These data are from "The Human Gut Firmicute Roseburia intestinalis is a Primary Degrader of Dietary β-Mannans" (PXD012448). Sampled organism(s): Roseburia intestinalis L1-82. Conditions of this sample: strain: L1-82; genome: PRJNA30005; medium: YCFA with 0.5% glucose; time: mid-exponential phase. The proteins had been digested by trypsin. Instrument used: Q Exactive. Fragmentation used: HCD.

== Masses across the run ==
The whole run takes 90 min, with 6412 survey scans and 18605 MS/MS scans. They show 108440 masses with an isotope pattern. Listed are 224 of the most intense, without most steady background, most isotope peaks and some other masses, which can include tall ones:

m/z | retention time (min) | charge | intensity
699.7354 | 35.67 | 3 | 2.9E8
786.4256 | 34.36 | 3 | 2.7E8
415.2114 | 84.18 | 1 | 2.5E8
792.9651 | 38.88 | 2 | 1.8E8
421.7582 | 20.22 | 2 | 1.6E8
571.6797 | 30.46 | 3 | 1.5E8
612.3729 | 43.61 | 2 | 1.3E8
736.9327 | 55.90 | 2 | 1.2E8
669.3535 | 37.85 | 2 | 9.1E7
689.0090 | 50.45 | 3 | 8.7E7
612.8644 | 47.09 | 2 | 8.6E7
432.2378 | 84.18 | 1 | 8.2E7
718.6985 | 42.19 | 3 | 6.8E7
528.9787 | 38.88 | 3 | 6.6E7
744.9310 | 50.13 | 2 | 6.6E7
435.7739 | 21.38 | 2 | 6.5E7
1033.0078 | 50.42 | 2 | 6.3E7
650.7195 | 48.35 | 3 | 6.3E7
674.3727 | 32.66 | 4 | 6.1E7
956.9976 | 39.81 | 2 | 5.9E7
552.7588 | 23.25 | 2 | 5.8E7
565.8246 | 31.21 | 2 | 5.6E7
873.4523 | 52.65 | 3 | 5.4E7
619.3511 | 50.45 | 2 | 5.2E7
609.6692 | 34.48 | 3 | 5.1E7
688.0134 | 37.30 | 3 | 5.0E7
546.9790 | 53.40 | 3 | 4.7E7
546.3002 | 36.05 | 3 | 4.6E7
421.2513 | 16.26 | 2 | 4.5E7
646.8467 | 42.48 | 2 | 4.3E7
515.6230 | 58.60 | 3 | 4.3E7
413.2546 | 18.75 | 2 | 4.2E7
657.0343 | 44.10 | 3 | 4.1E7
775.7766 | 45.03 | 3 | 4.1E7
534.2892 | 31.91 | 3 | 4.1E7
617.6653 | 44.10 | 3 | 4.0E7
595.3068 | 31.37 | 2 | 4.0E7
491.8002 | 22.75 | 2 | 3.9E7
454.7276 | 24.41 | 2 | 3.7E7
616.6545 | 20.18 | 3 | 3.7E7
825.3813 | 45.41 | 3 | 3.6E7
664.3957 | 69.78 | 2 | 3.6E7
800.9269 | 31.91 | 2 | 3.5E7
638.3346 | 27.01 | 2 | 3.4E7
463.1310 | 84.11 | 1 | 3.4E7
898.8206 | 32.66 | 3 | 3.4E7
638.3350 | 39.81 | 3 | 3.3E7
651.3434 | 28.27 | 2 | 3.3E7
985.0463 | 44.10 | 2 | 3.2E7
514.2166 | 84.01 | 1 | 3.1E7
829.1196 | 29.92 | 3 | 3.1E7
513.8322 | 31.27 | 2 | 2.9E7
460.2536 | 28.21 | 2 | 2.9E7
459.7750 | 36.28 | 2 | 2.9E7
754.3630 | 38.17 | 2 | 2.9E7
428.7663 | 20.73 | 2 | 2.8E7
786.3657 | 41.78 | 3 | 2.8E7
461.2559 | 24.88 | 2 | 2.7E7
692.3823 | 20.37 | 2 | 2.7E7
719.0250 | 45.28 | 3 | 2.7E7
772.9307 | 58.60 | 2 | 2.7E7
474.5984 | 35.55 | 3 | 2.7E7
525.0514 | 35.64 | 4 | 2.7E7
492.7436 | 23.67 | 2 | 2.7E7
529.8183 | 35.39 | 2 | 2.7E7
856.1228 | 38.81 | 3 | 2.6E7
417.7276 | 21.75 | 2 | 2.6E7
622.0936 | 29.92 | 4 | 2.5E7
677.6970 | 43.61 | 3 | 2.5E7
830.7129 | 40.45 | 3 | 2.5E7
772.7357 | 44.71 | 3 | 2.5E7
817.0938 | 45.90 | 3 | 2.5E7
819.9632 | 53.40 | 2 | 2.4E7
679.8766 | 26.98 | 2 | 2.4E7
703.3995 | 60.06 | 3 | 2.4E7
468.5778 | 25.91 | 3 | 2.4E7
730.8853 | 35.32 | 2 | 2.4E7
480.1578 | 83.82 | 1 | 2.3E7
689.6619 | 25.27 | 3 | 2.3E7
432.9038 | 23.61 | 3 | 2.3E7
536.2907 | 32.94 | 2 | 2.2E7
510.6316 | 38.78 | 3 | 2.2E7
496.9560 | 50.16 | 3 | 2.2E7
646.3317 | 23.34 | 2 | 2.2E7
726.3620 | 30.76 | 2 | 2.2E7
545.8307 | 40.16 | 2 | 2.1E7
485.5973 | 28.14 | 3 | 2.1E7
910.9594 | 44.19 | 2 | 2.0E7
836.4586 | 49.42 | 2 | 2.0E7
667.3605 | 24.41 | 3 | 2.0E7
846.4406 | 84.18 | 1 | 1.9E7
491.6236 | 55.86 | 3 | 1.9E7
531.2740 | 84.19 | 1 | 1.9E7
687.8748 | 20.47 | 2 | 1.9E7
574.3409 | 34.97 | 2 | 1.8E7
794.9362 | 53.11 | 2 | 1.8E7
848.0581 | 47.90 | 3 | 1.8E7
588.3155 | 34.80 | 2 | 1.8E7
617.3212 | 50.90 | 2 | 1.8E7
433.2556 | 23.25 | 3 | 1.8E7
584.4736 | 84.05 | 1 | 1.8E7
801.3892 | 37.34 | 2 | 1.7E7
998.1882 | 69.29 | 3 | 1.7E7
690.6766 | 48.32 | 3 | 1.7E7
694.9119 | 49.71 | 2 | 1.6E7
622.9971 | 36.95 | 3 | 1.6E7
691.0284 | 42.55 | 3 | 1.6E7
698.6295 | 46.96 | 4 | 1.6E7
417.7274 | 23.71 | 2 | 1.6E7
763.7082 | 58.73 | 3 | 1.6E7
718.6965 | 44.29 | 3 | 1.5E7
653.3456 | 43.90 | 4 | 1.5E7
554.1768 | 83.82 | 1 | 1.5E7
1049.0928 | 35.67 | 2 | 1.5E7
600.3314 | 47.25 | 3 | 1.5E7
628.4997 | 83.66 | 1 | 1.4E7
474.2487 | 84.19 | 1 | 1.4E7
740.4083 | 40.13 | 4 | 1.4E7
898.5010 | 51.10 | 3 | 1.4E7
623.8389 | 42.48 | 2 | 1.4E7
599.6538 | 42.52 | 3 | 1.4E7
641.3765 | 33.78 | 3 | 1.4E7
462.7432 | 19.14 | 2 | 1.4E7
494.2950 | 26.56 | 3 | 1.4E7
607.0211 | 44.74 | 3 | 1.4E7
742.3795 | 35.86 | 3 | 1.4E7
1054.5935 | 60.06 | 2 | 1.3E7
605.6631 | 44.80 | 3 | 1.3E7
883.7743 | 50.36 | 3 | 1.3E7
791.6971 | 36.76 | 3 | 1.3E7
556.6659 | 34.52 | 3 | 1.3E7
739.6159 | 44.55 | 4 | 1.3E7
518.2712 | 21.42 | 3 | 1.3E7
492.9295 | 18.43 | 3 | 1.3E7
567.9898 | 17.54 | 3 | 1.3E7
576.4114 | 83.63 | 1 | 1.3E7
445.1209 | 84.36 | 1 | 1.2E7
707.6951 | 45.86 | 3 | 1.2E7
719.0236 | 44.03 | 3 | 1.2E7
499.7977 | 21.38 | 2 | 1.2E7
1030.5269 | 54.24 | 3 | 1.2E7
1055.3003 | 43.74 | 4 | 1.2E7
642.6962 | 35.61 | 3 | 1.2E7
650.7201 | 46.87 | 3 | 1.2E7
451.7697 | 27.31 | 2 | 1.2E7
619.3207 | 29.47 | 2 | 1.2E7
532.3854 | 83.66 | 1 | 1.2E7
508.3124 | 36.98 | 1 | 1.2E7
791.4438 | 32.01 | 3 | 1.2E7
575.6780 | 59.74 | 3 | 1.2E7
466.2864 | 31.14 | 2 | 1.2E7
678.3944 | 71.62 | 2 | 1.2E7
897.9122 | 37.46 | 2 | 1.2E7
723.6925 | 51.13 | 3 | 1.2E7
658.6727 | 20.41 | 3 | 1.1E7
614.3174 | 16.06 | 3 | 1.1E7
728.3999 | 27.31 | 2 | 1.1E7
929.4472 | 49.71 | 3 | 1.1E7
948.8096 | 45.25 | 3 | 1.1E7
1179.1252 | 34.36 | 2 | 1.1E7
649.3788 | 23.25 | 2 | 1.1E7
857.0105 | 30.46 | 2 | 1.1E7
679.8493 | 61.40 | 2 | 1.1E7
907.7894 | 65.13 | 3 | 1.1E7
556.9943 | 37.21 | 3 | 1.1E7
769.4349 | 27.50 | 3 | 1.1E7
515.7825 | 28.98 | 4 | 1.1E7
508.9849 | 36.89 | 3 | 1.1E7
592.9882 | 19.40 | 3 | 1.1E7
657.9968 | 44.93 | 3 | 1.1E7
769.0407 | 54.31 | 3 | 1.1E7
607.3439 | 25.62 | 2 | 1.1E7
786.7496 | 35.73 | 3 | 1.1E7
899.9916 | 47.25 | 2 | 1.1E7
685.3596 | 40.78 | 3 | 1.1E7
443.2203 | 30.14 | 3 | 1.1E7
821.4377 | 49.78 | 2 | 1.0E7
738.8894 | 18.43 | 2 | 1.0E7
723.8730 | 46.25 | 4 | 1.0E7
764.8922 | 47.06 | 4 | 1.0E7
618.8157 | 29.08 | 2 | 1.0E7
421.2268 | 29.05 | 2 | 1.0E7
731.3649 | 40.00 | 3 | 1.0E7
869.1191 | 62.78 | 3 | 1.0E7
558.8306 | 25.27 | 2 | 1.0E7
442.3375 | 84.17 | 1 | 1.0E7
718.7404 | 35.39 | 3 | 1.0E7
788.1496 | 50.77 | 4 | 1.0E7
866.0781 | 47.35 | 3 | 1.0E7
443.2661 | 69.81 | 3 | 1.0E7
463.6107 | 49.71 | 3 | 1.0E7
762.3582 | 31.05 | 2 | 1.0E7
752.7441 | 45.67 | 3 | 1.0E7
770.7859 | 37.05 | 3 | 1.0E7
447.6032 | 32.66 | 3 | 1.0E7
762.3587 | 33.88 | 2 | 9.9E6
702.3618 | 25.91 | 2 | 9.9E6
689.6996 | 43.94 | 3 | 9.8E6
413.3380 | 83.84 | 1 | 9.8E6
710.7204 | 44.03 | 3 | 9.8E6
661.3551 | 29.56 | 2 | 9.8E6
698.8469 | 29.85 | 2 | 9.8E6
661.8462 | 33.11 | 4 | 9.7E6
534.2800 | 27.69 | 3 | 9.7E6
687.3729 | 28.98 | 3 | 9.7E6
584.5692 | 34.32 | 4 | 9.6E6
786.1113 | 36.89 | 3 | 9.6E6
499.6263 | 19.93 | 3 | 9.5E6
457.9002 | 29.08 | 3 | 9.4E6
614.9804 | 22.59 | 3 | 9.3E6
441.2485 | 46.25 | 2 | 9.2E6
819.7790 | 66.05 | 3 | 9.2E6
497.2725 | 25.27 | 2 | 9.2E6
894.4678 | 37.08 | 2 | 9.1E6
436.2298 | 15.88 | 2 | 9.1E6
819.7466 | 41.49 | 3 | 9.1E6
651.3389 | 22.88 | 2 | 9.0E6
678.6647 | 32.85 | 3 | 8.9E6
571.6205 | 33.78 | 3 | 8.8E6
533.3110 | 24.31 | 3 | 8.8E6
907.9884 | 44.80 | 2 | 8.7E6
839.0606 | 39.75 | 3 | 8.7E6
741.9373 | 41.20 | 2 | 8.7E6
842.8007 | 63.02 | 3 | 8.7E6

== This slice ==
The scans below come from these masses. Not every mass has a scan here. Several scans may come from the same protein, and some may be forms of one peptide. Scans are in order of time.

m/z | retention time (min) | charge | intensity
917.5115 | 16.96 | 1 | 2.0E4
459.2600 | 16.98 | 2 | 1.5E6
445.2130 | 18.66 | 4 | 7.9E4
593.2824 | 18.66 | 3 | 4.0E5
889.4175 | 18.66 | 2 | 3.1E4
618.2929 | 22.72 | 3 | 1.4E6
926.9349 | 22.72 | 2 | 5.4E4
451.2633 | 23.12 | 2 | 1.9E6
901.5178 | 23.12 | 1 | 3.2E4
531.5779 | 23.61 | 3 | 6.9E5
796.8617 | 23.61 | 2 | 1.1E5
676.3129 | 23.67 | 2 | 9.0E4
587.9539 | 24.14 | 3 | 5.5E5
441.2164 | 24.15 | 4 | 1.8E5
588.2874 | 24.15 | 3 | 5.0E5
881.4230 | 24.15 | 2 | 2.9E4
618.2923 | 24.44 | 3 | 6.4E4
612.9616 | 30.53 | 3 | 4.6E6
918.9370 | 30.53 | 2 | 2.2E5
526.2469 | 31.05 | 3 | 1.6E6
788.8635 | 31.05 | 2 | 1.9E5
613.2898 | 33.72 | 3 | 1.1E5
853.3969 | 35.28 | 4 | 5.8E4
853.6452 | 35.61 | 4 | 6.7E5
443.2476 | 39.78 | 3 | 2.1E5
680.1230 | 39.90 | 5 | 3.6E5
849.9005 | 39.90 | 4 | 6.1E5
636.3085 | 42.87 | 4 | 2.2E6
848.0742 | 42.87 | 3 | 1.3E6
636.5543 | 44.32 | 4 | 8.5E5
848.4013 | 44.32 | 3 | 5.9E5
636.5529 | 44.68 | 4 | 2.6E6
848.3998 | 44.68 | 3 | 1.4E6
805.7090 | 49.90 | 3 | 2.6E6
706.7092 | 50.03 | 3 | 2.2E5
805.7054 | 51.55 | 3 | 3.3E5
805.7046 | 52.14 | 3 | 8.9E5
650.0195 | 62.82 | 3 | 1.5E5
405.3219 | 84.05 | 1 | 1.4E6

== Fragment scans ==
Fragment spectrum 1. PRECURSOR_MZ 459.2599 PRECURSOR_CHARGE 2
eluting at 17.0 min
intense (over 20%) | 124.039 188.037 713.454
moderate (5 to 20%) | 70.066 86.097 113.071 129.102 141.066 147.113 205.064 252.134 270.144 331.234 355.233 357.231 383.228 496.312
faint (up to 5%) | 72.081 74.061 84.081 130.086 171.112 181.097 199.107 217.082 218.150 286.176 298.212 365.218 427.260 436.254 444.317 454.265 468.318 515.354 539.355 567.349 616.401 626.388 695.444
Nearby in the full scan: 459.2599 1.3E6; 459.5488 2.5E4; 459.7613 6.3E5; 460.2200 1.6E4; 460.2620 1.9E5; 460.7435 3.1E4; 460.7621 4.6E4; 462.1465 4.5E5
Peptide call: GM[+15.9949]PTAIIAK
Reliability: 0.99
Fragment assignments: 70.07 immonium P; 74.06 immonium T; 84.08 immonium K-17; 86.10 immonium L/I; 129.10 y_1-18; 130.09 y_1-17; 141.07 b_2-64; 147.11 y_1; 205.06 b_2; 218.15 y_2; 252.13 PTA-18 internal; 270.14 PTA internal; 286.18 TAI internal; 298.21 AII internal; 331.23 y_3; 357.23 y_7^2; 383.23 PTAI internal; 427.26 precursor-64^2; 444.32 y_4; 496.31 PTAII internal; 515.35 y_5; 567.35 PTAIIA internal; 616.40 y_6; 695.44 y_7-18; 713.45 y_7

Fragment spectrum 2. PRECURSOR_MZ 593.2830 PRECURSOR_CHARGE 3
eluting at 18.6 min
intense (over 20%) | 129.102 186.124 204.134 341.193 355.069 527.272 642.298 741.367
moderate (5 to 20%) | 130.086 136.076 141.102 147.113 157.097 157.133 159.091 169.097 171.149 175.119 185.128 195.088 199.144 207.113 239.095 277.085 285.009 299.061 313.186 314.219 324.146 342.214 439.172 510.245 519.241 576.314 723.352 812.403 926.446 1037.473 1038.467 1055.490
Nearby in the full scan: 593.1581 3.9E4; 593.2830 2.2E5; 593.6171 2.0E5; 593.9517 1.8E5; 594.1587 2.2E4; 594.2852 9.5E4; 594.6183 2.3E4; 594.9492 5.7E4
Peptide call: GKGVSFM[+15.9949]ENAVDWHGK
Reliability: 0.99
Fragment assignments: 129.10 y_1-18; 130.09 y_1-17; 147.11 y_1; 157.10 GV internal; 159.09 immonium W; 169.10 b_2-17; 186.12 b_2; 195.09 HG internal; 204.13 y_2; 277.09 M[+15.9949]E internal; 314.22 a_4; 324.15 WH internal; 341.19 y_3; 342.21 b_4; 439.17 DWH internal; 510.25 y_4-17; 519.24 b_10^2; 527.27 y_4; 576.31 b_6; 642.30 y_5; 723.35 b_7; 741.37 y_6; 812.40 y_7; 926.45 y_8; 1037.47 b_10; 1038.47 y_9-17; 1055.49 y_9

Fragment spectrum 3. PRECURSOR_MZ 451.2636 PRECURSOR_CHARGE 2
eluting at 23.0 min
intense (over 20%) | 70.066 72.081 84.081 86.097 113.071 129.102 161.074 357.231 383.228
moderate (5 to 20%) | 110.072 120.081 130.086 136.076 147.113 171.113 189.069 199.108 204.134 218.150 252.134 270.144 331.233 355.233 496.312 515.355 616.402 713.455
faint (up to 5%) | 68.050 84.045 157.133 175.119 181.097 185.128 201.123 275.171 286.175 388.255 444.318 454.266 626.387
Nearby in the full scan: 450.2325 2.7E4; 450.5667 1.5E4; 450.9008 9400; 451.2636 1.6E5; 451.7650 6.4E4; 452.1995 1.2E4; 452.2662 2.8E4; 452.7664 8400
Compared with scan 1, this peptide measures about 15.99 Da lighter. Recurring here: that scan's y_1, y_2, y_3, y_4, y_5, y_6, y_7 and y_7^2. Shifted by that mass: that scan's b_2 to 189.07.
Peptide call: GMPTAIIAK
Reliability: 0.99
Fragment assignments: 70.07 immonium P; 84.08 immonium K-17; 86.10 immonium L/I; 129.10 y_1-18; 130.09 y_1-17; 147.11 y_1; 157.13 AI-28 internal; 161.07 a_2; 171.11 PT-28 internal; 181.10 PT-18 internal; 185.13 AI internal; 189.07 b_2; 199.11 PT internal; 201.12 y_2-17; 218.15 y_2; 252.13 PTA-18 internal; 270.14 PTA internal; 286.18 TAI internal; 331.23 y_3; 357.23 y_7^2; 383.23 PTAI internal; 444.32 y_4; 496.31 PTAII internal; 515.36 y_5; 616.40 y_6; 713.46 y_7

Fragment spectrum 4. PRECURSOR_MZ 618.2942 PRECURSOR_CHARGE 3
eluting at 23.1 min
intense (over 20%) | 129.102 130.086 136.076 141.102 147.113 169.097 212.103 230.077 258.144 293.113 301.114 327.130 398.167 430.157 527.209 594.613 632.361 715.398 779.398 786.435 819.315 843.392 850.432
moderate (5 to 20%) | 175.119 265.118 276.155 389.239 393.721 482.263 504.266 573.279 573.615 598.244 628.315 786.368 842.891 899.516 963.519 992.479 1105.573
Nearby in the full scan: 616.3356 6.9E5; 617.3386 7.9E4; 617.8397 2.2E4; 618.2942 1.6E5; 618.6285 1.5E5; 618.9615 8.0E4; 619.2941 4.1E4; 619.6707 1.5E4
Peptide call: APNDAEYEIAM[+15.9949]KDLEK
Reliability: 0.99
Fragment assignments: 129.10 y_1-18; 130.09 y_1-17; 136.08 immonium Y; 141.10 a_2; 147.11 y_1; 169.10 b_2; 212.10 PN internal; 230.08 ND internal; 258.14 y_2-18; 265.12 EY-28 internal; 276.16 y_2; 293.11 EY internal; 301.11 NDA internal; 327.13 PND internal; 389.24 y_3; 398.17 b_4; 430.16 NDAE internal; 482.26 y_8^2; 504.27 y_4; 527.21 PNDAE internal; 594.61 y_15^3; 598.24 b_6; 628.32 y_10^2; 632.36 y_5; 715.40 y_6-64; 779.40 y_6; 786.44 y_7-64; 842.89 y_14^2; 843.39 y_14^2+i; 850.43 y_7; 899.52 y_8-64; 963.52 y_8

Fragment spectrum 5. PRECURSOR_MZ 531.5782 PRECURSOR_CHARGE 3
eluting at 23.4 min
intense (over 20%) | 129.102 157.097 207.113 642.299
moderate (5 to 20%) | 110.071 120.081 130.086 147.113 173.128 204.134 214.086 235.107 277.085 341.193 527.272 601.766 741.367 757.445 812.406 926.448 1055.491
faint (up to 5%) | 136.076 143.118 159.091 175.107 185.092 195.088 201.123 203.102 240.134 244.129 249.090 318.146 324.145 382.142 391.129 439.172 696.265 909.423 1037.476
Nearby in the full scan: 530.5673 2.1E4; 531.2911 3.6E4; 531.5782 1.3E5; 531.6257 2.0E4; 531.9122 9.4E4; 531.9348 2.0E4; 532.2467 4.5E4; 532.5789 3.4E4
Against scan 2, the neutral mass is about 185.11 Da lighter. Recurring here: that scan's y_2, y_3, y_4, y_5, y_6, y_7, y_8 and y_9. Moved by the same mass: that scan's b_4 to 157.10 (b_2 here).
Peptide call: GVSFM[+15.9949]ENAVDWHGK
Reliability: 0.99
Fragment assignments: 110.07 immonium H; 120.08 immonium F; 129.10 a_2; 130.09 y_1-17; 147.11 y_1; 157.10 b_2; 159.09 immonium W; 195.09 HG internal; 204.13 y_2; 207.11 SF-28 internal; 235.11 SF internal; 244.13 b_3; 249.09 M[+15.9949]E-28 internal; 277.09 M[+15.9949]E internal; 324.15 WH internal; 341.19 y_3; 382.14 SFM[+15.9949] internal; 391.13 M[+15.9949]EN internal; 439.17 DWH internal; 527.27 y_4; 601.77 y_10^2; 642.30 y_5; 741.37 y_6; 812.41 y_7; 909.42 y_8-17; 926.45 y_8; 1037.48 y_9-18; 1055.49 y_9

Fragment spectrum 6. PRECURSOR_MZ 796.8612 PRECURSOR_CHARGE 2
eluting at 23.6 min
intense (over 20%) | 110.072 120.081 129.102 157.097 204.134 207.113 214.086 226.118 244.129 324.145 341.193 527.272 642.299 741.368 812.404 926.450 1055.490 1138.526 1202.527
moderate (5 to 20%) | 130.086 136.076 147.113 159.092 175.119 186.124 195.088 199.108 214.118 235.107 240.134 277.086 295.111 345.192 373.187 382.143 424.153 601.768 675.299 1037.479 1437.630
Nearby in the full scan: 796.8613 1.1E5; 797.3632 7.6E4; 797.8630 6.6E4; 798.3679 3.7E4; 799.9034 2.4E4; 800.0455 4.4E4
Same neutral mass as scan 5, at another charge and at about the same time. Recurring here: scan 5's y_3, y_4, y_5, y_6, y_7, y_8, y_9 and y_10^2.
Peptide call: GVSFM[+15.9949]ENAVDWHGK
Reliability: 0.99
Fragment assignments: 110.07 immonium H; 120.08 immonium F; 129.10 a_2; 130.09 y_1-17; 147.11 y_1; 157.10 b_2; 159.09 immonium W; 186.12 y_2-18; 195.09 HG internal; 204.13 y_2; 207.11 SF-28 internal; 226.12 b_3-18; 235.11 SF internal; 244.13 b_3; 277.09 M[+15.9949]E internal; 295.11 FM[+15.9949] internal; 324.15 WH internal; 341.19 y_3; 373.19 b_4-18; 382.14 SFM[+15.9949] internal; 424.15 FM[+15.9949]E internal; 527.27 y_4; 601.77 y_10^2; 642.30 y_5; 675.30 y_11^2; 741.37 y_6; 812.40 y_7; 926.45 y_8; 1037.48 y_9-18; 1055.49 y_9; 1138.53 y_10-64; 1202.53 y_10

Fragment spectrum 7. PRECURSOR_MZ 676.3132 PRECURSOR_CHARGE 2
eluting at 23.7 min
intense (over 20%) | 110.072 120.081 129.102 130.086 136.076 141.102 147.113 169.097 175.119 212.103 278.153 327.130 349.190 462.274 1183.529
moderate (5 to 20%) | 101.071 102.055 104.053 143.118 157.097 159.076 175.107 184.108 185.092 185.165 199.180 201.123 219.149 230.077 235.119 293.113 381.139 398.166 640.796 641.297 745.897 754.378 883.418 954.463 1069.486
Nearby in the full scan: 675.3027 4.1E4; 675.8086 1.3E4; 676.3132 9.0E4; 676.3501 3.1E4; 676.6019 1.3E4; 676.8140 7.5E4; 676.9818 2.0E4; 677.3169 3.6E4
Compared with scan 4, this peptide measures about 501.25 Da lighter. Shared peaks include scan 4's b_2, b_4 and y_1. Moved by the same mass: scan 4's y_6 to 278.15 (y_2 here), y_7 to 349.19 (y_3 here), y_8 to 462.27 (y_4 here).
Peptide call: APNDAEYEIAMK
Reliability: 0.99
Fragment assignments: 102.06 immonium E; 104.05 immonium M; 129.10 y_1-18; 130.09 y_1-17; 136.08 immonium Y; 141.10 a_2; 147.11 y_1; 169.10 b_2; 184.11 PN-28 internal; 212.10 PN internal; 230.08 ND internal; 278.15 y_2; 293.11 EY internal; 327.13 PND internal; 349.19 y_3; 381.14 b_4-17; 398.17 b_4; 462.27 y_4; 640.80 y_11^2; 641.30 y_11^2+i; 754.38 y_6; 883.42 y_7; 954.46 y_8; 1069.49 y_9; 1183.53 y_10

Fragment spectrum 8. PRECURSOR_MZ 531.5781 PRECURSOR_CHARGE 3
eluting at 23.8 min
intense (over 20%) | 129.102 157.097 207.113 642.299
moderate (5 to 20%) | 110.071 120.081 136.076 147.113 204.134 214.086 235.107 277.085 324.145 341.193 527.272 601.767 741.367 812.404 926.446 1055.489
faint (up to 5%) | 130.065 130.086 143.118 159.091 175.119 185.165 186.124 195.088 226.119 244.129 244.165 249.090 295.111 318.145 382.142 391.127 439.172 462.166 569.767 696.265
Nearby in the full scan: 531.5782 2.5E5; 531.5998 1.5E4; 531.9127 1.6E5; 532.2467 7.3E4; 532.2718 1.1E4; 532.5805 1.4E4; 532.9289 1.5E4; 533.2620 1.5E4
The same precursor as scan 5 and at about the same time. Shared peaks include that scan's y_3, y_4, y_5, y_6, y_7, y_8, y_9 and y_10^2.
Peptide call: GVSFM[+15.9949]ENAVDWHGK
Reliability: 0.99
Fragment assignments: 110.07 immonium H; 120.08 immonium F; 129.10 a_2; 130.09 y_1-17; 147.11 y_1; 157.10 b_2; 159.09 immonium W; 186.12 y_2-18; 195.09 HG internal; 204.13 y_2; 207.11 SF-28 internal; 226.12 b_3-18; 235.11 SF internal; 244.13 b_3; 249.09 M[+15.9949]E-28 internal; 277.09 M[+15.9949]E internal; 295.11 FM[+15.9949] internal; 324.15 WH internal; 341.19 y_3; 382.14 SFM[+15.9949] internal; 391.13 M[+15.9949]EN internal; 439.17 DWH internal; 462.17 M[+15.9949]ENA internal; 527.27 y_4; 569.77 y_10-64^2; 601.77 y_10^2; 642.30 y_5; 741.37 y_6; 812.40 y_7; 926.45 y_8; 1055.49 y_9

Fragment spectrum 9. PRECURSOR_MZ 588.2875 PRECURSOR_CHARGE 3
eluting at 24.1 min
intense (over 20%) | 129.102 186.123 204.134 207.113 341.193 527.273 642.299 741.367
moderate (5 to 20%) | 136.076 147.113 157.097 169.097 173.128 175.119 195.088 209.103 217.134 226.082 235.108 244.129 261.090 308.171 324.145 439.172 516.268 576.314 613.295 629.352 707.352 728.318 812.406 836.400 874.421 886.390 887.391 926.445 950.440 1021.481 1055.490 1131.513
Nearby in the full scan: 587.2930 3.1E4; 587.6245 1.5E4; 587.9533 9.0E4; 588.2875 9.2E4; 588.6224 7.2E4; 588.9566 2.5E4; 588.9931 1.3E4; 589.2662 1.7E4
Peptide call: GKGVSFMENAVDWHGK selected as M+1
Reliability: 0.99
Fragment assignments: 129.10 y_1-18; 147.11 y_1; 157.10 GV internal; 169.10 b_2-17; 186.12 b_2; 195.09 HG internal; 204.13 y_2; 207.11 SF-28 internal; 235.11 SF internal; 244.13 GVS internal; 261.09 ME internal; 324.15 WH internal; 341.19 y_3; 439.17 DWH internal; 527.27 y_4; 576.31 b_6; 642.30 y_5; 707.35 b_7; 741.37 y_6; 812.41 y_7; 836.40 b_8; 926.45 y_8; 950.44 b_9; 1021.48 b_10; 1055.49 y_9

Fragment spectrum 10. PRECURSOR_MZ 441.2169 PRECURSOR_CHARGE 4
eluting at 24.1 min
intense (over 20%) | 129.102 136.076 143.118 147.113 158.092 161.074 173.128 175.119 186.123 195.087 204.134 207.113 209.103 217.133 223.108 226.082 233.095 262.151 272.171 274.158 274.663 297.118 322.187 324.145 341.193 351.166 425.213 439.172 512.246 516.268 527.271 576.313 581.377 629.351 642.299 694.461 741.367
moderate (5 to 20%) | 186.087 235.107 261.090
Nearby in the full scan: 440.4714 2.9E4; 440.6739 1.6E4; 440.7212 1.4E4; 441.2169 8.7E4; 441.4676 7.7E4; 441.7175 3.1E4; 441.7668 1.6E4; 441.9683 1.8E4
Against scan 2, this peptide measures about 15.99 Da lighter. The peaks in common include that scan's b_2, b_6, y_1, y_2, y_3, y_4, y_5 and y_6.
Peptide call: GKGVSFMENAVDWHGK
Reliability: 0.99
Fragment assignments: 129.10 y_1-18; 147.11 y_1; 186.12 b_2; 204.13 y_2; 341.19 y_3; 439.17 DWH internal; 527.27 y_4; 576.31 b_6; 642.30 y_5; 741.37 y_6
Probably co-isolated: AHGIHLPFSADTSYSR (4+), giving 175.12 y_1; 209.10 b_2; 262.15 y_2; 425.21 y_3; 512.25 y_4; 516.27 b_5; 629.35 b_6

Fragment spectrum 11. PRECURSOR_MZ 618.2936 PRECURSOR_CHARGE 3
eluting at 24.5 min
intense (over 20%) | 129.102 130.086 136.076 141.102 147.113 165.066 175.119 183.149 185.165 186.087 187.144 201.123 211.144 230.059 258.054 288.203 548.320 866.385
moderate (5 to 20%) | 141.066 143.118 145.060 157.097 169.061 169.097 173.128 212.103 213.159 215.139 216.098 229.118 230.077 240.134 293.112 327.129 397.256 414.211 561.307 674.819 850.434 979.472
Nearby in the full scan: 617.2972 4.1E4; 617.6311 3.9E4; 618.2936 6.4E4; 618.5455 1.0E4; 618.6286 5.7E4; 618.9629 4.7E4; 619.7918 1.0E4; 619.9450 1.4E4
The same precursor as scan 4. The peaks in common include that scan's b_2, y_1 and y_7.
Peptide call: APNDAEYEIAM[+15.9949]KDLEK
Reliability: 0.60
Also possible: another sequence or form (0.40)
Fragment assignments: 129.10 y_1-18; 130.09 y_1-17; 136.08 immonium Y; 141.10 a_2; 147.11 y_1; 169.10 b_2; 850.43 y_7

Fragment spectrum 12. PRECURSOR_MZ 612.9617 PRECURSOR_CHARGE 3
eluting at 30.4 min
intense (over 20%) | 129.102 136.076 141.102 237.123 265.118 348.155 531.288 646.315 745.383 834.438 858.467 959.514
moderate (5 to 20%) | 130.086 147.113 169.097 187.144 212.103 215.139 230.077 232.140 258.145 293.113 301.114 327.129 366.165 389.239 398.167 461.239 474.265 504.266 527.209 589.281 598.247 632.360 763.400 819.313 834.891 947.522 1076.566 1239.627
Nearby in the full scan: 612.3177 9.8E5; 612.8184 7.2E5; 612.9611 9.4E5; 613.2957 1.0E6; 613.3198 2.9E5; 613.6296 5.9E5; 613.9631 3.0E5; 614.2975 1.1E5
Compared with scan 4, the neutral mass is about 16.00 Da lighter. The peaks in common include scan 4's b_2, b_4, b_6, y_1, y_3, y_4 and y_5. Shifted by that mass, divided by the ion's charge: that scan's y_6 to 763.40, y_7 to 834.44, y_8 to 947.52, y_8^2 to 474.27, y_14^2 to 834.89.
Peptide call: APNDAEYEIAMKDLEK
Reliability: 0.99
Fragment assignments: 129.10 y_1-18; 130.09 y_1-17; 136.08 immonium Y; 141.10 a_2; 147.11 y_1; 169.10 b_2; 258.15 y_2-18; 301.11 NDA internal; 327.13 PND internal; 389.24 y_3; 398.17 b_4; 474.27 y_8^2; 504.27 y_4; 527.21 PNDAE internal; 589.28 y_15^3; 598.25 b_6; 632.36 y_5; 763.40 y_6; 834.44 y_7; 834.89 y_14^2; 947.52 y_8; 1076.57 y_9; 1239.63 y_10
Probably co-isolated: TYTIVDGIEGR (2+), giving 232.14 y_2; 265.12 b_2; 366.17 b_3; 531.29 y_5; 646.32 y_6; 745.38 y_7; 858.47 y_8; 959.51 y_9

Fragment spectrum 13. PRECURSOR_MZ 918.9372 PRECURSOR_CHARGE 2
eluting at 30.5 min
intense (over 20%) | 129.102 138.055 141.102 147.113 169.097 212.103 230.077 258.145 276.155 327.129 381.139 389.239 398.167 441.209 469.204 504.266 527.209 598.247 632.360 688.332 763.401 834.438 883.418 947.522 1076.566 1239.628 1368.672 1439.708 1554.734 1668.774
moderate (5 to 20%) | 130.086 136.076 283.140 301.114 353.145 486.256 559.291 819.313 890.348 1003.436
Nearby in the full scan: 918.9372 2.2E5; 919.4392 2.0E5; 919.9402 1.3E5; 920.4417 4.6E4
Same neutral mass as scan 12, in a different charge state and at about the same time. Shared peaks include that scan's y_3, y_4, y_5, y_6, y_7, y_8, y_9 and y_10.
Peptide call: APNDAEYEIAMKDLEK
Reliability: 0.99
Fragment assignments: 129.10 y_1-18; 130.09 y_1-17; 136.08 immonium Y; 141.10 a_2; 147.11 y_1; 169.10 b_2; 212.10 PN internal; 230.08 ND internal; 258.15 y_2-18; 276.16 y_2; 283.14 b_3; 301.11 NDA internal; 327.13 PND internal; 381.14 b_4-17; 389.24 y_3; 398.17 b_4; 441.21 a_5; 469.20 b_5; 486.26 y_4-18; 504.27 y_4; 527.21 PNDAE internal; 598.25 b_6; 632.36 y_5; 763.40 y_6; 834.44 y_7; 883.42 y_15^2; 890.35 b_8; 947.52 y_8; 1003.44 b_9; 1076.57 y_9; 1239.63 y_10; 1368.67 y_11; 1439.71 y_12; 1554.73 y_13; 1668.77 y_14

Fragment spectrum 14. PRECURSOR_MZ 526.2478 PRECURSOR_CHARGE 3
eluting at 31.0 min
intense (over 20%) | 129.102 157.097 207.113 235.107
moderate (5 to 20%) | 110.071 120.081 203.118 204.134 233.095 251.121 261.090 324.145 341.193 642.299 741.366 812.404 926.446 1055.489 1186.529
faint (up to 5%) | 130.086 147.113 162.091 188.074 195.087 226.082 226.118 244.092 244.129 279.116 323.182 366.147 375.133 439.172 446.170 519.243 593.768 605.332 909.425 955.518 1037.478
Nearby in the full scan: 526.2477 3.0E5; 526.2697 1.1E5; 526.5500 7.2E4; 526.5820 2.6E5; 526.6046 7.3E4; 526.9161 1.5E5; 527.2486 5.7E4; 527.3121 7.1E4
Against scan 6, this peptide measures about 15.99 Da lighter. The peaks in common include scan 6's y_1, y_2, y_3, y_5, y_6, y_7, y_8 and y_9. Shifted by that mass, divided by the ion's charge: scan 6's y_10 to 1186.53, y_10^2 to 593.77.
Peptide call: GVSFMENAVDWHGK
Reliability: 0.99
Fragment assignments: 110.07 immonium H; 120.08 immonium F; 129.10 a_2; 130.09 y_1-17; 147.11 y_1; 157.10 b_2; 195.09 HG internal; 204.13 y_2; 207.11 SF-28 internal; 226.08 EN-18 internal; 226.12 b_3-18; 233.10 ME-28 internal; 235.11 SF internal; 244.09 EN internal; 244.13 b_3; 251.12 FM-28 internal; 261.09 ME internal; 279.12 FM internal; 323.18 y_3-18; 324.15 WH internal; 341.19 y_3; 366.15 SFM internal; 375.13 MEN internal; 439.17 DWH internal; 446.17 MENA internal; 519.24 y_9-18^2; 593.77 y_10^2; 642.30 y_5; 741.37 y_6; 812.40 y_7; 909.43 y_8-17; 926.45 y_8; 1037.48 y_9-18; 1055.49 y_9; 1186.53 y_10

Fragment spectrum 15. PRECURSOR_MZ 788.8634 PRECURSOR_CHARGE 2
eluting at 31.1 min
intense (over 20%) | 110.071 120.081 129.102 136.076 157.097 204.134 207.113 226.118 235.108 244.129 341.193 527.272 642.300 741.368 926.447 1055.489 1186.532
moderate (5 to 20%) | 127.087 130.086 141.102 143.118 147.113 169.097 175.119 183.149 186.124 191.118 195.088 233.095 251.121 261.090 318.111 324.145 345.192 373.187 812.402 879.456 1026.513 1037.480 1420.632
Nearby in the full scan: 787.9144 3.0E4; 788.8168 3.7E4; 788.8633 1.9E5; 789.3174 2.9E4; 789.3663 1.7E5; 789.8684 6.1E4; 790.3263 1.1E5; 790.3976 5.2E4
The same neutral mass as scan 14, at another charge and at about the same time. The peaks in common include that scan's y_2, y_3, y_5, y_6, y_7, y_8, y_9 and y_10.
Peptide call: GVSFMENAVDWHGK
Reliability: 0.99
Fragment assignments: 110.07 immonium H; 120.08 immonium F; 129.10 a_2; 130.09 y_1-17; 147.11 y_1; 157.10 b_2; 186.12 y_2-18; 195.09 HG internal; 204.13 y_2; 207.11 SF-28 internal; 226.12 b_3-18; 233.10 ME-28 internal; 235.11 SF internal; 244.13 b_3; 261.09 ME internal; 324.15 WH internal; 341.19 y_3; 373.19 b_4-18; 527.27 y_4; 642.30 y_5; 741.37 y_6; 812.40 y_7; 926.45 y_8; 1037.48 y_9-18; 1055.49 y_9; 1186.53 y_10; 1420.63 y_12

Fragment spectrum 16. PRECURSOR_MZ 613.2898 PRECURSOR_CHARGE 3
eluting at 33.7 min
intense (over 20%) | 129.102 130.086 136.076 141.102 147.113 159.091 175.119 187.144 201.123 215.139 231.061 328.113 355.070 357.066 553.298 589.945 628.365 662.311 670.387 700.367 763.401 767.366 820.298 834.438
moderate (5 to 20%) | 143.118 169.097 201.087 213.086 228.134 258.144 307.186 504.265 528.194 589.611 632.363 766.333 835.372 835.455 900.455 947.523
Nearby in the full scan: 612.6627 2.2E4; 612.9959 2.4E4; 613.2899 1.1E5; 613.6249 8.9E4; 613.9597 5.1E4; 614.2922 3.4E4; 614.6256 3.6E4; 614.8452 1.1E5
Relative to scan 12, this peptide measures about 0.98 Da heavier. The peaks in common include scan 12's b_2, y_1, y_4, y_5, y_6, y_7 and y_8. Moved by the same mass, divided by the ion's charge: that scan's y_15^3 to 589.61.
Peptide call: APN[+0.9840]DAEYEIAMKDLEK
Reliability: 0.80
Also possible: another sequence or form (0.20)
Fragment assignments: 129.10 y_1-18; 130.09 y_1-17; 136.08 immonium Y; 141.10 a_2; 147.11 y_1; 169.10 b_2; 258.14 y_2-18; 328.11 PN[+0.9840]D internal; 504.27 y_4; 528.19 PN[+0.9840]DAE internal; 589.61 y_15^3; 589.95 y_15^3+i; 632.36 y_5; 763.40 y_6; 834.44 y_7; 947.52 y_8

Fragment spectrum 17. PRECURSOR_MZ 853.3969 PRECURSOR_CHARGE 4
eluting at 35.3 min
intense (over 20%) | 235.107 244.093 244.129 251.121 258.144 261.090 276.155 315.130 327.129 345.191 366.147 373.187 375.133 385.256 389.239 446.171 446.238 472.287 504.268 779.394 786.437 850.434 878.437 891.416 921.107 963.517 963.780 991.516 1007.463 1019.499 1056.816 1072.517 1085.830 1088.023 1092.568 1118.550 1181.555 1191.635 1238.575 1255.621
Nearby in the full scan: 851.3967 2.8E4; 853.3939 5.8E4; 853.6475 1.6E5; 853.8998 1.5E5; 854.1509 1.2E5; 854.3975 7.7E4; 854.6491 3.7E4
Compared with scan 4, this peptide measures about 1557.70 Da heavier. Shared peaks include scan 4's y_2, y_3, y_4, y_6, y_7 and y_8.
Peptide call: GVSFMENAVDWHGKAPNDAEYEIAM[+15.9949]KDLEK
Reliability: 0.99
Fragment assignments: 235.11 SF internal; 244.09 EN internal; 244.13 b_3; 258.14 y_2-18; 261.09 ME internal; 276.16 y_2; 315.13 ENA internal; 327.13 PND internal; 366.15 SFM internal; 373.19 b_4-18; 375.13 MEN internal; 389.24 y_3; 446.17 MENA internal; 504.27 y_4; 779.39 y_6; 786.44 y_7-64; 850.43 y_7; 891.42 y_15^2; 963.52 y_8; 963.78 y_25^3; 1007.46 y_26^3; 1019.50 y_18^2; 1088.02 y_19^2; 1092.57 y_9; 1238.58 y_21^2; 1255.62 y_10

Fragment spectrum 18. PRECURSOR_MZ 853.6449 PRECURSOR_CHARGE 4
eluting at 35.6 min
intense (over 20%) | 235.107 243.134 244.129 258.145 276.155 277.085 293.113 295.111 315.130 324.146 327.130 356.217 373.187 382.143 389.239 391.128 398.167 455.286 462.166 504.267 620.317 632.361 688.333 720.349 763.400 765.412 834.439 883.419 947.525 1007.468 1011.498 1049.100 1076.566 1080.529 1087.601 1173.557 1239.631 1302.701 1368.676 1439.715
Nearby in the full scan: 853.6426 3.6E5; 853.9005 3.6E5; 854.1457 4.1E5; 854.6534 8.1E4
Against scan 17, the neutral mass is about 0.99 Da heavier. Recurring here: that scan's b_3, y_2, y_3 and y_4.
Peptide call: GVSFM[+15.9949]EN[+0.9840]AVDWHGKAPNDAEYEIAMKDLEK
Reliability: 0.65
Also possible: GVSFM[+15.9949]ENAVDWHGKAPNDAEYEIAMKDLEK selected as M+1 (0.20); another sequence or form (0.15)
A deamidated peptide is hard to tell from a heavier isotope of the unmodified one.
Fragment assignments (top candidate): 235.11 SF internal; 243.13 EI internal; 244.13 b_3; 258.15 y_2-18; 276.16 y_2; 277.09 M[+15.9949]E internal; 293.11 EY internal; 295.11 FM[+15.9949] internal; 324.15 WH internal; 327.13 PND internal; 373.19 b_4-18; 382.14 SFM[+15.9949] internal; 389.24 y_3; 398.17 APND internal; 504.27 y_4; 620.32 y_10^2; 632.36 y_5; 763.40 y_6; 834.44 y_7; 883.42 y_15^2; 947.53 y_8; 1011.50 y_18^2; 1076.57 y_9; 1239.63 y_10; 1368.68 y_11; 1439.72 y_12

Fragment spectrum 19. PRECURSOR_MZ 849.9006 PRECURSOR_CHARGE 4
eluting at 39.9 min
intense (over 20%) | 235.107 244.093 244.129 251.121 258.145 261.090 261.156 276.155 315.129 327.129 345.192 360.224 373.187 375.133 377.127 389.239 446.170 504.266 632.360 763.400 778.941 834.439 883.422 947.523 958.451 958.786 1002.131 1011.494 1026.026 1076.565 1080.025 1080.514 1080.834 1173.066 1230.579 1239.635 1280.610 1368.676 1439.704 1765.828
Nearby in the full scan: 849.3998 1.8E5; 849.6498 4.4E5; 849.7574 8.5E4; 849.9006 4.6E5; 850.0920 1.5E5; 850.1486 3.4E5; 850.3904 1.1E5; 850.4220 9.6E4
Peptide call: GVSFMENAVDWHGKAPNDAEYEIAMKDLEK selected as M+2
Reliability: 0.75
Also possible: GVSFMEN[+0.9840]AVDWHGKAPNDAEYEIAMKDLEK selected as M+1 (0.20)
A deamidated peptide is hard to tell from a heavier isotope of the unmodified one.
Fragment assignments (top candidate): 235.11 SF internal; 244.09 EN internal; 244.13 b_3; 258.15 y_2-18; 261.09 ME internal; 276.16 y_2; 315.13 ENA internal; 327.13 PND internal; 373.19 b_4-18; 375.13 MEN internal; 389.24 y_3; 446.17 MENA internal; 504.27 y_4; 632.36 y_5; 763.40 y_6; 834.44 y_7; 883.42 y_15^2; 947.52 y_8; 958.45 y_25^3; 958.79 y_25^3+i; 1002.13 y_26^3; 1011.49 y_18^2; 1076.57 y_9; 1080.03 y_19^2; 1173.07 y_20^2; 1230.58 y_21^2; 1239.64 y_10; 1368.68 y_11; 1439.70 y_12; 1765.83 y_15

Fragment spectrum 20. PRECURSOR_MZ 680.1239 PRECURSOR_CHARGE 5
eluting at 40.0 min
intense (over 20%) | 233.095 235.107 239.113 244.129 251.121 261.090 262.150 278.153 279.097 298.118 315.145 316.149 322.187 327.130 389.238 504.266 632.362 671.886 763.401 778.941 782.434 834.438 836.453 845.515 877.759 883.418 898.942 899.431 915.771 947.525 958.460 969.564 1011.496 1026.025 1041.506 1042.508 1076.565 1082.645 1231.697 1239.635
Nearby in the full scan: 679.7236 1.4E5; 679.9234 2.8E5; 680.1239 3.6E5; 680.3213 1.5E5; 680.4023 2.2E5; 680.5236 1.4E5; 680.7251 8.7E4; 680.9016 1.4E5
Peptide call: GVSFMENAVDWHGKAPNDAEYEIAMKDLEK selected as M+2
Reliability: 0.85
Also possible: GVSFMEN[+0.9840]AVDWHGKAPNDAEYEIAMKDLEK selected as M+1 (0.05)
A deamidated peptide is hard to tell from a heavier isotope of the unmodified one.
Fragment assignments (top candidate): 244.13 b_3; 327.13 PND internal; 389.24 y_3; 504.27 y_4; 632.36 y_5; 763.40 y_6; 834.44 y_7; 883.42 y_15^2; 947.53 y_8; 958.46 y_25^3; 1011.50 y_18^2; 1076.57 y_9; 1239.64 y_10

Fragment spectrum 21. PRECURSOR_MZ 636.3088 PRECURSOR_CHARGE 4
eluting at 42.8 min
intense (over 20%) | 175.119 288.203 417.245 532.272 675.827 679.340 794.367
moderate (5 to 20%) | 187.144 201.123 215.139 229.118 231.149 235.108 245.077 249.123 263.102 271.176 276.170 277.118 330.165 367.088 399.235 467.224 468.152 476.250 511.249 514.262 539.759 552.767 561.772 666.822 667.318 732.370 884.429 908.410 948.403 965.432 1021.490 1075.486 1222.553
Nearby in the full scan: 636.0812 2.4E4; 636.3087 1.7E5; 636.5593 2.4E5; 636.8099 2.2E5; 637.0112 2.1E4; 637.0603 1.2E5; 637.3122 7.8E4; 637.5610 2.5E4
Peptide call: KFEAFNFHTIDINGNDFDEIR
Reliability: 0.99
Fragment assignments: 175.12 y_1; 187.14 TI-28 internal; 201.12 ID-28 internal; 215.14 TI internal; 229.12 ID internal; 235.11 DF-28 internal; 245.08 DE internal; 249.12 FE-28 internal; 263.10 DF internal; 271.18 y_2-17; 276.17 b_2; 277.12 FE internal; 288.20 y_2; 330.17 TID internal; 399.24 y_3-18; 417.25 y_3; 467.22 HTID internal; 476.25 b_4; 511.25 b_8^2; 514.26 y_4-18; 532.27 y_4; 552.77 b_9-18^2; 561.77 b_9^2; 666.82 b_11-18^2; 667.32 b_11-17^2; 675.83 b_11^2; 679.34 y_5; 732.37 b_12^2; 794.37 y_6; 884.43 b_7; 908.41 y_7; 948.40 y_8-17; 965.43 y_8; 1021.49 b_8

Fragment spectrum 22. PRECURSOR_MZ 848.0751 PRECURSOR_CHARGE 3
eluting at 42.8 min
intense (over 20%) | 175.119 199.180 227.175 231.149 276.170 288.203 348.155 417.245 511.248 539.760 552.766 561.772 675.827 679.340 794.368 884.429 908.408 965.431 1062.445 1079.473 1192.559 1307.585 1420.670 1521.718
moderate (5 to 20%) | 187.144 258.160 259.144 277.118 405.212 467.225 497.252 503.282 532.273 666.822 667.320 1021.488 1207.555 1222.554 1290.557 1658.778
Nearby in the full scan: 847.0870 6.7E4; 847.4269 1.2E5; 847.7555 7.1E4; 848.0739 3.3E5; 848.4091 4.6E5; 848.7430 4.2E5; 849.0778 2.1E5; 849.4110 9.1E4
The same neutral mass as scan 21, in a different charge state and at about the same time. Recurring here: scan 21's y_1, y_2, y_3, y_4, y_5, y_6, y_7 and y_8.
Peptide call: KFEAFNFHTIDINGNDFDEIR
Reliability: 0.99
Fragment assignments: 175.12 y_1; 258.16 b_2-18; 259.14 b_2-17; 276.17 b_2; 277.12 FE internal; 288.20 y_2; 348.16 FEA internal; 405.21 b_3; 417.25 y_3; 467.23 HTID internal; 511.25 b_8^2; 532.27 y_4; 552.77 b_9-18^2; 561.77 b_9^2; 666.82 b_11-18^2; 667.32 b_11-17^2; 675.83 b_11^2; 679.34 y_5; 794.37 y_6; 884.43 b_7; 908.41 y_7; 965.43 y_8; 1021.49 b_8; 1062.45 y_9-17; 1079.47 y_9; 1192.56 y_10; 1207.56 y_20^2; 1290.56 y_11-17; 1307.59 y_11; 1420.67 y_12; 1521.72 y_13; 1658.78 y_14

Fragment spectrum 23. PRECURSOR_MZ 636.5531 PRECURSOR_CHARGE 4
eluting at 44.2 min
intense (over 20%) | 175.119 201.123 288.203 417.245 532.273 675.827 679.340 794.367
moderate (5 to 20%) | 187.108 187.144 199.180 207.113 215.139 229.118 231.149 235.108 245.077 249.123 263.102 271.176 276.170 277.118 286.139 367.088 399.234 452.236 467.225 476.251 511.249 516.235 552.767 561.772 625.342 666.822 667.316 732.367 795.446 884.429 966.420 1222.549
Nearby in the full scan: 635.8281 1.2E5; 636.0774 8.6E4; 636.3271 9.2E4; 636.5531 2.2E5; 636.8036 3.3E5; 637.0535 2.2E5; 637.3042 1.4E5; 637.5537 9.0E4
Peptide call: KFEAFNFHTIDIN[+0.9840]GNDFDEIR
Reliability: 0.45
Also possible: KFEAFNFHTIDINGN[+0.9840]DFDEIR (0.45)
The peaks do not settle the modification site.
Fragment assignments (top candidate): 175.12 y_1; 187.14 TI-28 internal; 201.12 ID-28 internal; 215.14 TI internal; 229.12 ID internal; 235.11 DF-28 internal; 245.08 DE internal; 249.12 FE-28 internal; 263.10 DF internal; 271.18 y_2-17; 276.17 b_2; 277.12 FE internal; 286.14 IN[+0.9840]G internal; 288.20 y_2; 399.23 y_3-18; 417.25 y_3; 467.23 HTID internal; 476.25 b_4; 511.25 b_8^2; 532.27 y_4; 552.77 b_9-18^2; 561.77 b_9^2; 666.82 b_11-18^2; 667.32 b_11-17^2; 675.83 b_11^2; 679.34 y_5; 732.37 b_12^2; 794.37 y_6; 884.43 b_7

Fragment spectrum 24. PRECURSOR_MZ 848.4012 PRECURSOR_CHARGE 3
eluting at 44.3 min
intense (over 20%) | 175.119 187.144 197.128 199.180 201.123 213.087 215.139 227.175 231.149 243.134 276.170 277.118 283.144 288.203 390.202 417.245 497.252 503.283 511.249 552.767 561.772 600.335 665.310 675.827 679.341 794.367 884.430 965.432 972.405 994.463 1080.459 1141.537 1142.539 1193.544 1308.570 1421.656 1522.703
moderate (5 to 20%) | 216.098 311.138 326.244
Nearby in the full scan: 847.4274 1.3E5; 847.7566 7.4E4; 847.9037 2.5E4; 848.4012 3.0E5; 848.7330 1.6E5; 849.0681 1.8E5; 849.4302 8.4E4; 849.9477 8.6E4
Compared with scan 21, the neutral mass is about 0.98 Da heavier. Recurring here: scan 21's b_9^2, b_11^2, y_1, y_2, y_3, y_5, y_6 and y_8.
Peptide call: KFEAFNFHTIDIN[+0.9840]GNDFDEIR
Reliability: 0.98
Fragment assignments: 175.12 y_1; 187.14 TI-28 internal; 197.13 TI-18 internal; 215.14 TI internal; 243.13 EI internal; 276.17 b_2; 277.12 FE internal; 288.20 y_2; 417.25 y_3; 511.25 b_8^2; 552.77 b_9-18^2; 561.77 b_9^2; 675.83 b_11^2; 679.34 y_5; 794.37 y_6; 884.43 b_7; 965.43 y_8; 1080.46 y_9; 1193.54 y_10; 1308.57 y_11; 1421.66 y_12; 1522.70 y_13

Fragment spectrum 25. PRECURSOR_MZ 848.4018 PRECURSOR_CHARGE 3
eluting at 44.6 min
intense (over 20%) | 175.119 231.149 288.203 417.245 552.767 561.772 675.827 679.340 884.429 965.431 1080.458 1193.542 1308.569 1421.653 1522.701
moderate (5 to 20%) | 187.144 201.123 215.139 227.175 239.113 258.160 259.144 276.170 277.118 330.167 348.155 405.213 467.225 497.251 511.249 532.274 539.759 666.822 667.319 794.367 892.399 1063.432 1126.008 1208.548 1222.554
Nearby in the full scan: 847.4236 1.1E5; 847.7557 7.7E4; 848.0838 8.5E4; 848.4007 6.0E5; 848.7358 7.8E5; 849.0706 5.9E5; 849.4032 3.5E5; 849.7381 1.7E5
Same precursor as scan 24 and at about the same time. Shared peaks include that scan's y_5, y_6, y_8, y_9, y_10, y_11, y_12 and y_13.
Peptide call: KFEAFNFHTIDIN[+0.9840]GNDFDEIR
Reliability: 0.99
Fragment assignments: 175.12 y_1; 187.14 TI-28 internal; 215.14 TI internal; 239.11 HT internal; 258.16 b_2-18; 259.14 b_2-17; 276.17 b_2; 277.12 FE internal; 288.20 y_2; 330.17 TID internal; 348.16 FEA internal; 405.21 b_3; 417.25 y_3; 467.23 HTID internal; 511.25 b_8^2; 532.27 y_4; 552.77 b_9-18^2; 561.77 b_9^2; 666.82 b_11-18^2; 667.32 b_11-17^2; 675.83 b_11^2; 679.34 y_5; 794.37 y_6; 884.43 b_7; 965.43 y_8; 1063.43 y_9-17; 1080.46 y_9; 1126.01 y_19-17^2; 1193.54 y_10; 1308.57 y_11; 1421.65 y_12; 1522.70 y_13

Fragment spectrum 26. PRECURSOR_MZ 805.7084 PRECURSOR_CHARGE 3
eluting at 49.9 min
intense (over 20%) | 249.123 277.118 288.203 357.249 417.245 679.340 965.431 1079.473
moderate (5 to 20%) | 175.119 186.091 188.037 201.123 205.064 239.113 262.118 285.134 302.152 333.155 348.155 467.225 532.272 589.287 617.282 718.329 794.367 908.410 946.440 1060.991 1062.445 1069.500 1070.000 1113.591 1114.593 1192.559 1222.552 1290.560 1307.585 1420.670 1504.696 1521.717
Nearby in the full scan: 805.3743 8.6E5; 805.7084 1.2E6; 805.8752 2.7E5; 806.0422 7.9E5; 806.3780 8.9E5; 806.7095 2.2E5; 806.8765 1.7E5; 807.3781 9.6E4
Peptide call: FEAFNFHTIDINGNDFDEIR selected as M+1
Reliability: 0.99
Fragment assignments: 175.12 y_1; 239.11 HT internal; 249.12 a_2; 262.12 FN internal; 277.12 b_2; 285.13 FH internal; 288.20 y_2; 333.16 AFN internal; 348.16 b_3; 417.25 y_3; 467.23 HTID internal; 532.27 y_4; 679.34 y_5; 794.37 y_6; 908.41 y_7; 965.43 y_8; 1060.99 y_18-17^2; 1062.45 y_9-17; 1069.50 y_18^2; 1070.00 y_18^2+i; 1079.47 y_9; 1192.56 y_10; 1222.55 b_10; 1290.56 y_11-17; 1307.59 y_11; 1420.67 y_12; 1504.70 y_13-17; 1521.72 y_13

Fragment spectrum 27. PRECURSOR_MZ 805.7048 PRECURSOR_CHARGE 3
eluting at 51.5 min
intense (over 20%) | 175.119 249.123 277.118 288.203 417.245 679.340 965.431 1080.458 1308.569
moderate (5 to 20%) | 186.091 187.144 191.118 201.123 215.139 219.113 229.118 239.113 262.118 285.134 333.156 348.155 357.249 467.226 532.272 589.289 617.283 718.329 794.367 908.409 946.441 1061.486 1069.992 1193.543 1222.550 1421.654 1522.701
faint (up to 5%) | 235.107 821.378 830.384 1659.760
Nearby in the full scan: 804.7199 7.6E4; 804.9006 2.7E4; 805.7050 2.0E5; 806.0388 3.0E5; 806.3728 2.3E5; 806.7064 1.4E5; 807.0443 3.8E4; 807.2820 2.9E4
Against scan 24, this peptide measures about 128.09 Da lighter. Shared peaks include that scan's y_5, y_6, y_8, y_9, y_10, y_11, y_12 and y_13.
Peptide call: FEAFNFHTIDIN[+0.9840]GNDFDEIR
Reliability: 0.99
Fragment assignments: 175.12 y_1; 187.14 TI-28 internal; 191.12 AF-28 internal; 201.12 ID-28 internal; 215.14 TI internal; 219.11 AF internal; 229.12 ID internal; 239.11 HT internal; 249.12 a_2; 262.12 FN internal; 277.12 b_2; 285.13 FH internal; 288.20 y_2; 333.16 AFN internal; 348.16 b_3; 417.25 y_3; 467.23 HTID internal; 532.27 y_4; 679.34 y_5; 794.37 y_6; 821.38 y_14-18^2; 830.38 y_14^2; 908.41 y_7; 965.43 y_8; 1061.49 y_18-17^2; 1069.99 y_18^2; 1080.46 y_9; 1193.54 y_10; 1222.55 b_10; 1308.57 y_11; 1421.65 y_12; 1522.70 y_13; 1659.76 y_14

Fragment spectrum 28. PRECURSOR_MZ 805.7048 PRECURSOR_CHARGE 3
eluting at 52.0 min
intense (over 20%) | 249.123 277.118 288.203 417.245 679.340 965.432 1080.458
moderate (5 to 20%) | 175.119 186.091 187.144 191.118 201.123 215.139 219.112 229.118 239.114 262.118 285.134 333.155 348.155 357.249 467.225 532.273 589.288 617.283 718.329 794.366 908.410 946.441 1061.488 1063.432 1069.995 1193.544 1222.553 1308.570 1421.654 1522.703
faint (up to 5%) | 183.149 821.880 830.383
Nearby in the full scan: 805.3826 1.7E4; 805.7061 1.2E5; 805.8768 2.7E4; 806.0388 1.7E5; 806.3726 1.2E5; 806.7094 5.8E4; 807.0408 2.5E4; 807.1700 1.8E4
Same precursor as scan 27 and at about the same time. The peaks in common include scan 27's y_8, y_9, y_10, y_11, y_12, y_13, y_14^2 and y_18^2.
Peptide call: FEAFNFHTIDIN[+0.9840]GNDFDEIR
Reliability: 0.99
Fragment assignments: 175.12 y_1; 187.14 TI-28 internal; 191.12 AF-28 internal; 201.12 ID-28 internal; 215.14 TI internal; 219.11 AF internal; 229.12 ID internal; 239.11 HT internal; 249.12 a_2; 262.12 FN internal; 277.12 b_2; 285.13 FH internal; 288.20 y_2; 333.16 AFN internal; 348.16 b_3; 417.25 y_3; 467.23 HTID internal; 532.27 y_4; 679.34 y_5; 794.37 y_6; 830.38 y_14^2; 908.41 y_7; 965.43 y_8; 1061.49 y_18-17^2; 1063.43 y_9-17; 1070.00 y_18^2; 1080.46 y_9; 1193.54 y_10; 1222.55 b_10; 1308.57 y_11; 1421.65 y_12; 1522.70 y_13

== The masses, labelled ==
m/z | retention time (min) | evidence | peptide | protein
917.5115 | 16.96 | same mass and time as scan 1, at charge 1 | GM[+15.9949]PTAIIAK | tktA
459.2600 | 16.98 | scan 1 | GM[+15.9949]PTAIIAK | tktA
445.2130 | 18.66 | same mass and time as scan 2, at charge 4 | GKGVSFM[+15.9949]ENAVDWHGK | tktA
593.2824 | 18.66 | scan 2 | GKGVSFM[+15.9949]ENAVDWHGK | tktA
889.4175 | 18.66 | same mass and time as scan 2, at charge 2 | GKGVSFM[+15.9949]ENAVDWHGK | tktA
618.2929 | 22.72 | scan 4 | APNDAEYEIAM[+15.9949]KDLEK | tktA
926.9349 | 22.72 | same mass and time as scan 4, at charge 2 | APNDAEYEIAM[+15.9949]KDLEK | tktA
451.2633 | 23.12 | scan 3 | GMPTAIIAK | tktA
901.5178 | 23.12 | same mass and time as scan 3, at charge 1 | GMPTAIIAK | tktA
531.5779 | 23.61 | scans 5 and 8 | GVSFM[+15.9949]ENAVDWHGK | tktA
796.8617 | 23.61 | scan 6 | GVSFM[+15.9949]ENAVDWHGK | tktA
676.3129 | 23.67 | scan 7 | APNDAEYEIAMK | tktA
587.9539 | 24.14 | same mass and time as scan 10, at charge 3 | GKGVSFMENAVDWHGK | tktA
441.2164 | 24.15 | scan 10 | GKGVSFMENAVDWHGK | tktA
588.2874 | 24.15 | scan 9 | GKGVSFMENAVDWHGK selected as M+1 | tktA
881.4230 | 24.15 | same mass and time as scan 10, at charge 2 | GKGVSFMENAVDWHGK | tktA
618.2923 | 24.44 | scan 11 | APNDAEYEIAM[+15.9949]KDLEK (uncertain) | tktA, if the peptide is right
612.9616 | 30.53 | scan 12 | APNDAEYEIAMKDLEK | tktA
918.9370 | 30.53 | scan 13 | APNDAEYEIAMKDLEK | tktA
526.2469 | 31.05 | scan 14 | GVSFMENAVDWHGK | tktA
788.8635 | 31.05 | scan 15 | GVSFMENAVDWHGK | tktA
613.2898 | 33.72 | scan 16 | APN[+0.9840]DAEYEIAMKDLEK (uncertain) | tktA, if the peptide is right
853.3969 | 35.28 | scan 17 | GVSFMENAVDWHGKAPNDAEYEIAM[+15.9949]KDLEK | tktA
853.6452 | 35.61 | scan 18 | GVSFM[+15.9949]EN[+0.9840]AVDWHGKAPNDAEYEIAMKDLEK (uncertain) | tktA
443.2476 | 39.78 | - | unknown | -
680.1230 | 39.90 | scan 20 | GVSFMENAVDWHGKAPNDAEYEIAMKDLEK selected as M+2 | tktA
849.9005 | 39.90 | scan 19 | GVSFMENAVDWHGKAPNDAEYEIAMKDLEK selected as M+2 (uncertain) | tktA
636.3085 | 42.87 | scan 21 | KFEAFNFHTIDINGNDFDEIR | tktA
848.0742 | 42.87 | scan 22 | KFEAFNFHTIDINGNDFDEIR | tktA
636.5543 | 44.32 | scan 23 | KFEAFNFHTIDIN[+0.9840]GNDFDEIR (site uncertain) | tktA
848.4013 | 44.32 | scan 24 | KFEAFNFHTIDIN[+0.9840]GNDFDEIR | tktA
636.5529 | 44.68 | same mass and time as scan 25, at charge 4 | KFEAFNFHTIDIN[+0.9840]GNDFDEIR | tktA
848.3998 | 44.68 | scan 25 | KFEAFNFHTIDIN[+0.9840]GNDFDEIR | tktA
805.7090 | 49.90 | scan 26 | FEAFNFHTIDINGNDFDEIR selected as M+1 | tktA
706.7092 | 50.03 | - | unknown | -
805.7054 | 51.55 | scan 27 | FEAFNFHTIDIN[+0.9840]GNDFDEIR | tktA
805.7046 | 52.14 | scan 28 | FEAFNFHTIDIN[+0.9840]GNDFDEIR | tktA
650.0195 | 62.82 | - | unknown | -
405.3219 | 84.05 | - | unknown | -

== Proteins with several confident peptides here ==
- Scans 1, 2, 3, 4, 5, 6, 7, 8, 9, 10, 12, 13, 14, 15, 17, 18, 19, 20, 21, 22, 23, 24, 25, 26, 27 and 28: 8 peptides of Transketolase 1 (tktA, C7GFA3). These scans cover residues 196-216, 227-235 and 239-270 of its 278 residues. Scans 11 and 16 may belong here too.